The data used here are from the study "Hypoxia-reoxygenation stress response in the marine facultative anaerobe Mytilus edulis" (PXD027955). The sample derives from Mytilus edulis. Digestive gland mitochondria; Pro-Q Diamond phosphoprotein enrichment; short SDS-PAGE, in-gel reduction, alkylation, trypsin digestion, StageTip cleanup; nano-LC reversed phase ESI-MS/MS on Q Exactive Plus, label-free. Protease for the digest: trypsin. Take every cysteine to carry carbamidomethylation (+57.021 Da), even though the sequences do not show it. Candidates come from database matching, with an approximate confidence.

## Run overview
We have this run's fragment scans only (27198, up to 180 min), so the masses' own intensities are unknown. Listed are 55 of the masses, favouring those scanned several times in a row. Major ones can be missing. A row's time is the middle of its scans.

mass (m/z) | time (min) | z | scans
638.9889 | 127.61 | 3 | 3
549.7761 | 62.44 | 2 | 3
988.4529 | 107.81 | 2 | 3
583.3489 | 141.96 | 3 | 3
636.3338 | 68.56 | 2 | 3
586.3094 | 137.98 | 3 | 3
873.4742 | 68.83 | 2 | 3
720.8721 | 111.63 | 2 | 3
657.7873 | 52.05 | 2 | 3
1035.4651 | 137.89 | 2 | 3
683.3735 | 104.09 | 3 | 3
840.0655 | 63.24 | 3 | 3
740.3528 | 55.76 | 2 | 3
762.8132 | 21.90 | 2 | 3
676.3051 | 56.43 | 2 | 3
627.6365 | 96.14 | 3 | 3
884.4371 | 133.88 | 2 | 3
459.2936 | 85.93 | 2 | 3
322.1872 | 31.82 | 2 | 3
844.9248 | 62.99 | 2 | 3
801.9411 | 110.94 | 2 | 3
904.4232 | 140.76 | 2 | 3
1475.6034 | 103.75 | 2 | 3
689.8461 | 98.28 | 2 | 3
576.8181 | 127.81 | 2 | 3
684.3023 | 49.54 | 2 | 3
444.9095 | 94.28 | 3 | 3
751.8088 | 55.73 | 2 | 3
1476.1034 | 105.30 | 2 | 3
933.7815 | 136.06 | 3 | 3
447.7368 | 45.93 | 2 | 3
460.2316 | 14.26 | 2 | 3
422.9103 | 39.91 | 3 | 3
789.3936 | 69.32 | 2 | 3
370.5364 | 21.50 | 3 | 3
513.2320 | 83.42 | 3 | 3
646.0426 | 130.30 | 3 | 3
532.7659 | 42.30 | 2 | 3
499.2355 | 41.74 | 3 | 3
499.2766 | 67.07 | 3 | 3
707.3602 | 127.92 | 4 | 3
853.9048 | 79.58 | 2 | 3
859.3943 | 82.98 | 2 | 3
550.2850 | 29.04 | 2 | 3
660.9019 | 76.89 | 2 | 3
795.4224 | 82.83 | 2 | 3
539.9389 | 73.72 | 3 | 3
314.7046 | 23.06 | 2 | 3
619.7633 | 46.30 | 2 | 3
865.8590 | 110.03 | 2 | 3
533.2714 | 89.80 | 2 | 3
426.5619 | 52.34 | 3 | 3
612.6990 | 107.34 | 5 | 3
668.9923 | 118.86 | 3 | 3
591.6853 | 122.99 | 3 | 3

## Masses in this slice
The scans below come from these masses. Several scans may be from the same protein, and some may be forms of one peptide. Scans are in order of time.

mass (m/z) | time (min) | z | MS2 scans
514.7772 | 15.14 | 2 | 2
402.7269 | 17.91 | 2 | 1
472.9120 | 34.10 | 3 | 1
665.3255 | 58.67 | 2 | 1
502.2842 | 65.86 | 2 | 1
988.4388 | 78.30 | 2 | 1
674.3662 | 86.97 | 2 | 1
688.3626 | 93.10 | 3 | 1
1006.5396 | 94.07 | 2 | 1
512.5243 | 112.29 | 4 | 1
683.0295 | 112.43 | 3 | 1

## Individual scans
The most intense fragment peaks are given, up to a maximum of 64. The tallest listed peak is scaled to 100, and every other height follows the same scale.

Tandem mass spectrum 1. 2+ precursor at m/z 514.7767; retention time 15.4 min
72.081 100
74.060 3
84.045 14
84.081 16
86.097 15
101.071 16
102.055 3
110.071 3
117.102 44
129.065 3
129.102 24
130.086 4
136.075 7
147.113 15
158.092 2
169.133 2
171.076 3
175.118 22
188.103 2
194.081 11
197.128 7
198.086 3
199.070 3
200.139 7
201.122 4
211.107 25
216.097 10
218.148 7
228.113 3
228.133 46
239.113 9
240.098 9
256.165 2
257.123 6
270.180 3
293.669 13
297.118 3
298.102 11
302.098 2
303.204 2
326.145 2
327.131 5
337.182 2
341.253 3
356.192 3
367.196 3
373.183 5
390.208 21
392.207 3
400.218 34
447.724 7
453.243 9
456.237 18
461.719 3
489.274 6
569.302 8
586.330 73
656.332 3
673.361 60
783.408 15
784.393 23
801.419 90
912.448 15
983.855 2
Assignment: VQQSPVSQR
Match confidence: 0.99
Could also be: none
Fragment annotation: 175.118 y1 +R, 390.208 y3 +SQ, 489.274 y4 +V, 586.330 y5 +P, 293.669 y5^2, 673.361 y6 +S, 337.182 y6^2, 801.419 y7 +Q, 228.133 b2 +VQ, 356.192 b3 +Q, 158.092 y1-NH3, 373.183 y3-NH3, 569.302 y5-NH3, 656.332 y6-NH3, 783.408 y7-H2O, 784.393 y7-NH3, 392.207 y7-H2O^2, 912.448 y8-NH3, 456.237 y8-H2O^2, 211.107 b2-NH3, 200.139 a2, 169.133 int PV-CO, 188.103 int QS-CO, 197.128 int PV, 198.086 int QS-H2O, 216.097 int QS, 257.123 int QQ, 72.081 imm V, 84.045 imm Q-NH3, 101.071 imm Q

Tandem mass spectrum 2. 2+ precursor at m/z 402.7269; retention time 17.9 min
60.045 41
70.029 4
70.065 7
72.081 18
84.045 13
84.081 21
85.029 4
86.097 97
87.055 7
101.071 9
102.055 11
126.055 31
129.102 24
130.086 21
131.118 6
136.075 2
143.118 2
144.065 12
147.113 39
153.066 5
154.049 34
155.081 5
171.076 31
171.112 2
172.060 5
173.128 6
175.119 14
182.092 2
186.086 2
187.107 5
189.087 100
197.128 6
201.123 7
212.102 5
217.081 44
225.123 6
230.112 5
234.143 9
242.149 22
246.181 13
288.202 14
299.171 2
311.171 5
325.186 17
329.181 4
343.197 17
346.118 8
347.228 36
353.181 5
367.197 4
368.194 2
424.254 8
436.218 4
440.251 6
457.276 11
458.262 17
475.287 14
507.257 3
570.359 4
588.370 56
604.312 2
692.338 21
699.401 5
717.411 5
Assignment: SELQTVK
Match confidence: 0.99
Could also be: none
Fragment annotation: 147.113 y1 +K, 246.181 y2 +V, 347.228 y3 +T, 475.287 y4 +Q, 588.370 y5 +L, 717.411 y6 +E, 217.081 b2 +SE, 129.102 y1-H2O, 130.086 y1-NH3, 457.276 y4-H2O, 458.262 y4-NH3, 570.359 y5-H2O, 699.401 y6-H2O, 60.045 a1, 189.087 a2, 173.128 int TV-CO, 201.123 int TV, 212.102 int QT-H2O, 230.112 int QT, 242.149 int LQ, 311.171 int QTV-H2O, 325.186 int LQT-H2O, 329.181 int QTV, 343.197 int LQT, 72.081 imm V, 84.045 imm E-H2O, 84.081 imm K-NH3, 86.097 imm L/I, 101.071 imm Q, 102.055 imm E

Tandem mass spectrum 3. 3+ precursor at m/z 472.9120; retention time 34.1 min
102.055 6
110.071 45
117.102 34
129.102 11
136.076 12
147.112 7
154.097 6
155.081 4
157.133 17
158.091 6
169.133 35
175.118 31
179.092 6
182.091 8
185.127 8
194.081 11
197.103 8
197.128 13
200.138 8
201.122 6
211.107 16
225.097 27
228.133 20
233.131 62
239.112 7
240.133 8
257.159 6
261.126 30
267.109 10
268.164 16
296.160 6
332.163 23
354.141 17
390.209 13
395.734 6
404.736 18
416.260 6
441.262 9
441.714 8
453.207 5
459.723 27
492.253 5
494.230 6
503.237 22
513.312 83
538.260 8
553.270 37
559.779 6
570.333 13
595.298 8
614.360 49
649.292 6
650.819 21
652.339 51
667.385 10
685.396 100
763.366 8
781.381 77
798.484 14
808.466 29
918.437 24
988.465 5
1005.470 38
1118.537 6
Assignment: VQAISHEVYSQR
Match confidence: 0.99
Could also be: none
Fragment annotation: 175.118 y1 +R, 390.209 y3 +SQ, 553.270 y4 +Y, 652.339 y5 +V, 781.381 y6 +E, 918.437 y7 +H, 459.723 y7^2, 1005.470 y8 +S, 503.237 y8^2, 559.779 y9^2 +I, 595.298 y10^2 +A, 228.133 b2 +VQ, 158.091 y1-NH3, 763.366 y6-H2O, 494.230 y8-H2O^2, 650.819 y11-NH3^2, 211.107 b2-NH3, 200.138 a2, 354.141 int SHE, 453.207 int SHEV, 102.055 imm E, 110.071 imm H, 136.076 imm Y

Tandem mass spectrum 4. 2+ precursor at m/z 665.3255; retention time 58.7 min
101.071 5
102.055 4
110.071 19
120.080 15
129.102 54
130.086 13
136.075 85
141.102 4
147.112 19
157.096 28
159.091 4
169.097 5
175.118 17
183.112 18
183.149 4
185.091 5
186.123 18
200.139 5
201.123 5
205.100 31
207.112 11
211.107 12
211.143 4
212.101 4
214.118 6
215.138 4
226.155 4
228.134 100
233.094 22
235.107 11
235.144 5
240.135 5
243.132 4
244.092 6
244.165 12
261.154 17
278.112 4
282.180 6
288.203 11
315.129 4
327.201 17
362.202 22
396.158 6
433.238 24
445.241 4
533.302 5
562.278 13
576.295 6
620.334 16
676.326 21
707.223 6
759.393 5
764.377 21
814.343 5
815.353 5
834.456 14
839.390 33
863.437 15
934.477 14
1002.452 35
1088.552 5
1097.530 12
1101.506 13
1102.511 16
Assignment: TMYAVSTSNLDK
Match confidence: 0.90
Could also be: none
Fragment annotation: 147.112 y1 +K, 576.295 y5, 764.377 y7 +ST, 863.437 y8 +V, 934.477 y9 +A, 1097.530 y10 +Y, 233.094 b2 +TM, 396.158 b3 +Y, 129.102 y1-H2O, 130.086 y1-NH3, 205.100 a2, 136.075 imm Y
Likely also present: INVYYNEATGGK/2 at m/z 664.83, with 228.134 b2, 261.154 y3, 327.201 b3, 362.202 y4, 433.238 y5, 562.278 y6, 676.326 y7, 1002.452 y9, 1101.506 y10

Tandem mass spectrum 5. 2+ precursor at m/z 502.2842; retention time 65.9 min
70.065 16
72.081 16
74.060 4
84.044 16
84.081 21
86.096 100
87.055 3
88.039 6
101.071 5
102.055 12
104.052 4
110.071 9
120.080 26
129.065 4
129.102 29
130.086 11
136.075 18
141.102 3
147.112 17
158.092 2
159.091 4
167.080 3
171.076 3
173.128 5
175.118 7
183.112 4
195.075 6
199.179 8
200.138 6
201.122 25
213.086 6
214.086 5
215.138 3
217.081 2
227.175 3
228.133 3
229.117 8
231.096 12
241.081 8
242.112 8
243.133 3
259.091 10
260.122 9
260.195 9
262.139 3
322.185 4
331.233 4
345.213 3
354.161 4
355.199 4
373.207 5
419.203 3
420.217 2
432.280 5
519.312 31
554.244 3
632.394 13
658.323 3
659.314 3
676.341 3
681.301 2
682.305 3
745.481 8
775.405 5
Assignment: EELISTAIK
Match confidence: 0.99
Could also be: none
Fragment annotation: 147.112 y1 +K, 260.195 y2 +I, 331.233 y3 +A, 432.280 y4 +T, 519.312 y5 +S, 632.394 y6 +I, 745.481 y7 +L, 259.091 b2 +EE, 129.102 y1-H2O, 130.086 y1-NH3, 241.081 b2-H2O, 354.161 b3-H2O, 102.055 a1, 231.096 a2, 173.128 int IS-CO, 183.112 int IS-H2O, 199.179 int LI-CO, 201.122 int IS, 215.138 int EL-CO, 227.175 int LI, 242.112 int STA-H2O, 243.133 int EL, 260.122 int STA, 373.207 int ISTA, 74.060 imm T, 84.044 imm E-H2O, 84.081 imm K-NH3, 86.096 imm L/I

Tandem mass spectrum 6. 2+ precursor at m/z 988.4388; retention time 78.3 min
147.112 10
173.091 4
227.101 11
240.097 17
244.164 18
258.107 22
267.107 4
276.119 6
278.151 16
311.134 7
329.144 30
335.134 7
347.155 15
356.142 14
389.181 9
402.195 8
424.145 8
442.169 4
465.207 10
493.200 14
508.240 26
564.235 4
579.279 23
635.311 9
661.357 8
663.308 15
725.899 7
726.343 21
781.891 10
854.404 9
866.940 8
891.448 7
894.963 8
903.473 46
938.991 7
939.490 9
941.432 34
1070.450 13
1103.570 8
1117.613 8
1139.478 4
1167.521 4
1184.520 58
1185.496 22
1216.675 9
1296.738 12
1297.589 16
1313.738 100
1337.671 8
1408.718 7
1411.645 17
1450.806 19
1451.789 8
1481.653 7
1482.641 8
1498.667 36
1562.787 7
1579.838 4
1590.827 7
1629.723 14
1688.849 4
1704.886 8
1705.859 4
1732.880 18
Assignment: SSTAMSNINESQFATEMK
Match confidence: 0.99
Could also be: none
Fragment annotation: 147.112 y1 +K, 278.151 y2 +M, 508.240 y4 +TE, 579.279 y5 +A, 726.343 y6 +F, 854.404 y7 +Q, 941.432 y8 +S, 1184.520 y10 +NE, 1297.589 y11 +I, 1411.645 y12 +N, 1498.667 y13 +S, 1629.723 y14 +M, 276.119 b3 +SST, 347.155 b4 +A, 389.181 y3-H2O, 1481.653 y13-NH3, 258.107 b3-H2O, 329.144 b4-H2O, 173.091 int TA

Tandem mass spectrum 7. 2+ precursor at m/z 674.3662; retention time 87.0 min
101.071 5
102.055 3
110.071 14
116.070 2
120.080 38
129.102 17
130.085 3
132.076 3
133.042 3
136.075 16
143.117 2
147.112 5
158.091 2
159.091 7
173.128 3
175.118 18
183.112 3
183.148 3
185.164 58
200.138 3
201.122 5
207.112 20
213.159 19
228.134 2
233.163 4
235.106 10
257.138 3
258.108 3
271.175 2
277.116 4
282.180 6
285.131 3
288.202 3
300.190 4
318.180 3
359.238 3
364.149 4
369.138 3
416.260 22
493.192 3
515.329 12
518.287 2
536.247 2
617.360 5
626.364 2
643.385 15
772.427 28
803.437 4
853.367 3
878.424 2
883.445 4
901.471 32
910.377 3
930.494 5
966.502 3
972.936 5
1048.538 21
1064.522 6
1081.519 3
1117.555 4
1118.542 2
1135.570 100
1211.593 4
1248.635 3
Assignment: VISFEEQVGAIR
Match confidence: 0.99
Could also be: none
Fragment annotation: 175.118 y1 +R, 288.202 y2 +I, 359.238 y3 +A, 416.260 y4 +G, 515.329 y5 +V, 643.385 y6 +Q, 772.427 y7 +E, 901.471 y8 +E, 1048.538 y9 +F, 1135.570 y10 +S, 213.159 b2 +VI, 300.190 b3 +S, 158.091 y1-NH3, 271.175 y2-NH3, 626.364 y6-NH3, 1117.555 y10-H2O, 1118.542 y10-NH3, 282.180 b3-H2O, 185.164 a2, 173.128 int IS-CO, 183.112 int IS-H2O, 200.138 int QV-CO, 201.122 int IS, 207.112 int SF-CO, 228.134 int QV, 235.106 int SF, 258.108 int EQ, 277.116 int FE, 364.149 int SFE, 493.192 int SFEE, 101.071 imm Q, 102.055 imm E, 120.080 imm F

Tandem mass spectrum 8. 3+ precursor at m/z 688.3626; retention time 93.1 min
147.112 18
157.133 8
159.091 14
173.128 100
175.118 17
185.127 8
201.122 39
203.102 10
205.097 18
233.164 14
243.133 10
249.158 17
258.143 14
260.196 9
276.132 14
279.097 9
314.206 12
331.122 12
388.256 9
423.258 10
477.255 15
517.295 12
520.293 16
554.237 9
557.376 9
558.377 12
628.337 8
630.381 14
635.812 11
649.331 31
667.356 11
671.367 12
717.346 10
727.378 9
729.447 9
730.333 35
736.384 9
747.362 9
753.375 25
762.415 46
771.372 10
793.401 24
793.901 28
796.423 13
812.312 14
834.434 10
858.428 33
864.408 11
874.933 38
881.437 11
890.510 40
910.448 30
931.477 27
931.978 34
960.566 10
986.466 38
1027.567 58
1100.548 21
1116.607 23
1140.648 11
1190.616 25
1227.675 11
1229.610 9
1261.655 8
Assignment: TEDRLDKIESM(ox)VIELQK
Match confidence: 0.98
Could also be: none
Fragment annotation: 147.112 y1 +K, 388.256 y3 +LQ, 517.295 y4 +E, 630.381 y5 +I, 729.447 y6 +V, 730.333 b6, 858.428 b7 +K, 1100.548 b9 +IE, 717.346 b12^2 +SM(ox)V, 258.143 y2-NH3, 477.255 b8-H2O^2, 203.102 a2
Likely also present: SILYDENSIHKIEMITR/3 at m/z 688.03, with 175.118 y1, 201.122 b2, 314.206 b3, 649.331 y5, 762.415 y6, 890.510 y7, 1027.567 y8, 1140.648 y9, 1227.675 y10

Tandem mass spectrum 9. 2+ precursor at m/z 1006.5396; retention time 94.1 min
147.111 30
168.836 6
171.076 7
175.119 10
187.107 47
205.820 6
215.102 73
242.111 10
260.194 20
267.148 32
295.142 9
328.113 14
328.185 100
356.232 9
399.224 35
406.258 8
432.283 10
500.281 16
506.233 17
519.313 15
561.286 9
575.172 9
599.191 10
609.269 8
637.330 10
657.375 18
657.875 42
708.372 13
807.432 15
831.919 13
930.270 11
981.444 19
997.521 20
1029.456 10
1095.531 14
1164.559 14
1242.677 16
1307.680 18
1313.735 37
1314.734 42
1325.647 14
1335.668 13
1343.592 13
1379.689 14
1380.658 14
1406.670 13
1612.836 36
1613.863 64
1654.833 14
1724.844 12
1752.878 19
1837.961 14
Assignment: DVLAPSDGPREELISTAIK selected as M+1
Match confidence: 0.99
Could also be: none
Fragment annotation: 147.111 y1 +K, 260.194 y2 +I, 432.283 y4 +TA, 519.313 y5 +S, 1313.735 y12, 657.375 y12^2, 1612.836 y15 +PSD, 215.102 b2 +DV, 328.185 b3 +L, 399.224 b4 +A, 1379.689 b13, 831.919 b16-H2O^2, 187.107 a2, 997.521 p-NH3^2, 657.875 y12^2 isotope, 1314.734 y12 isotope

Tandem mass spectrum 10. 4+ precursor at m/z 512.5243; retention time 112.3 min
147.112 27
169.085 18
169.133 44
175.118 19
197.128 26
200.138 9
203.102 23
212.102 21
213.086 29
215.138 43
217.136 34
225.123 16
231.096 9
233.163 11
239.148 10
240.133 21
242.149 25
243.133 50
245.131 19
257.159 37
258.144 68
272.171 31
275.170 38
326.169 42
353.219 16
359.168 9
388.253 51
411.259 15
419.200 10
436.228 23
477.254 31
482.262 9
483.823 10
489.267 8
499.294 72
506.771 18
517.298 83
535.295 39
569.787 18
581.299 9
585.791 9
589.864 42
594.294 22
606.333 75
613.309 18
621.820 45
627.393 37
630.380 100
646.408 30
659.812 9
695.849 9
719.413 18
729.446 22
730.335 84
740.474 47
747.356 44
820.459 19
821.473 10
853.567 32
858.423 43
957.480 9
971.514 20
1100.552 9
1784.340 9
Against scan 8, the neutral mass is about 16.00 Da lighter. Recurring here: that scan's b6, b7, b9, y1, y3, y4, y5 and y6.
Assignment: TEDRLDKIESMVIELQK
Match confidence: 0.99
Could also be: none
Fragment annotation: 147.112 y1 +K, 275.170 y2 +Q, 388.253 y3 +L, 517.298 y4 +E, 630.380 y5 +I, 729.446 y6 +V, 606.333 y15^3, 231.096 b2 +TE, 730.335 b6, 858.423 b7 +K, 971.514 b8 +I, 1100.552 b9 +E, 594.294 b10^2 +S, 659.812 b11^2 +M, 257.159 y2-H2O, 258.144 y2-NH3, 499.294 y4-H2O, 213.086 b2-H2O, 477.254 b8-H2O^2, 585.791 b10-NH3^2, 203.102 a2, 215.138 int IE-CO, 225.123 int IE-H2O, 242.149 int LQ, 243.133 int IE

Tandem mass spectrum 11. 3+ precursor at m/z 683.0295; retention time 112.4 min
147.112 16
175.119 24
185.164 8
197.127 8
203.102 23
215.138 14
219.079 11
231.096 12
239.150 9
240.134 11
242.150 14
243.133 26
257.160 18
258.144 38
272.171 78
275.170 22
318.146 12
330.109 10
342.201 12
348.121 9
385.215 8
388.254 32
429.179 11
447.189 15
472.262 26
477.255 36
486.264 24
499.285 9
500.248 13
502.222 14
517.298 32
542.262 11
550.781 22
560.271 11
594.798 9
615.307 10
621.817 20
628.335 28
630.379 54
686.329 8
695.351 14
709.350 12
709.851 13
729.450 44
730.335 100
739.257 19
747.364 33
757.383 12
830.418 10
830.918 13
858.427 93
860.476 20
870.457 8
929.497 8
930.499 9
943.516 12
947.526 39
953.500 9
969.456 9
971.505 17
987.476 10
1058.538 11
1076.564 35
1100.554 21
The same neutral mass as scan 10, at another charge and at about the same time. The peaks in common include that scan's b8, b9, y1, y2, y3, y4, y5 and y6.
Assignment: TEDRLDKIESMVIELQK
Match confidence: 0.99
Could also be: none
Fragment annotation: 147.112 y1 +K, 275.170 y2 +Q, 388.254 y3 +L, 517.298 y4 +E, 630.379 y5 +I, 729.450 y6 +V, 947.526 y8 +SM, 1076.564 y9 +E, 231.096 b2 +TE, 502.222 b4 +DR, 615.307 b5 +L, 730.335 b6 +D, 858.427 b7 +K, 971.505 b8 +I, 486.264 b8^2, 1100.554 b9 +E, 550.781 b9^2, 709.350 b12^2 +SMV, 830.418 b14^2 +IE, 257.160 y2-H2O, 258.144 y2-NH3, 499.285 y4-H2O, 930.499 y8-NH3, 953.500 b8-H2O, 477.255 b8-H2O^2, 542.262 b9-NH3^2, 757.383 b13-NH3^2, 203.102 a2, 943.516 a8, 215.138 int IE-CO, 219.079 int SM, 242.150 int LQ, 243.133 int IE, 318.146 int SMV, 330.109 int ESM-H2O, 342.201 int VIE, 348.121 int ESM, 447.189 int ESMV, 500.248 int DRLD, 709.851 b12^2 isotope, 830.918 b14^2 isotope

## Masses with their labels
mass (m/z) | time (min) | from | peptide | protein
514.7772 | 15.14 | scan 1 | VQQSPVSQR | Peroxisomal membrane protein PEX14 (A0A8S3TNN7)
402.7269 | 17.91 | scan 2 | SELQTVK | Peroxisomal membrane protein PEX14 (A0A8S3TNN7)
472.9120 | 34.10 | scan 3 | VQAISHEVYSQR | Peroxisomal membrane protein PEX14 (A0A8S3TNN7)
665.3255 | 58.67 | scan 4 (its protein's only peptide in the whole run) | TMYAVSTSNLDK | WH2 domain-containing protein (A0A8S3TMY7) (rests on one peptide)
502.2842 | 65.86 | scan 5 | EELISTAIK | Peroxisomal membrane protein PEX14 (A0A8S3TNN7)
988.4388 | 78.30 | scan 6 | SSTAMSNINESQFATEMK | Peroxisomal membrane protein PEX14 (A0A8S3TNN7)
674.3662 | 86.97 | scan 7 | VISFEEQVGAIR | COP9 signalosome complex subunit 4 (A0A8S3RWI4)
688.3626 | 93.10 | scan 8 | TEDRLDKIESM(ox)VIELQK | Peroxisomal membrane protein PEX14 (A0A8S3TNN7)
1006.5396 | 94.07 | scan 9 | DVLAPSDGPREELISTAIK selected as M+1 | Peroxisomal membrane protein PEX14 (A0A8S3TNN7)
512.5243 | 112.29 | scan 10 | TEDRLDKIESMVIELQK | Peroxisomal membrane protein PEX14 (A0A8S3TNN7)
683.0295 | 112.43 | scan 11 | TEDRLDKIESMVIELQK | Peroxisomal membrane protein PEX14 (A0A8S3TNN7)

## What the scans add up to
- Scans 1, 2, 3, 5, 6, 8, 9, 10 and 11: 7 peptides of Peroxisomal membrane protein PEX14 (MEDL_43298, A0A8S3TNN7). These scans cover residues 14-32, 39-47, 145-161 and 188-224 of its 230 residues.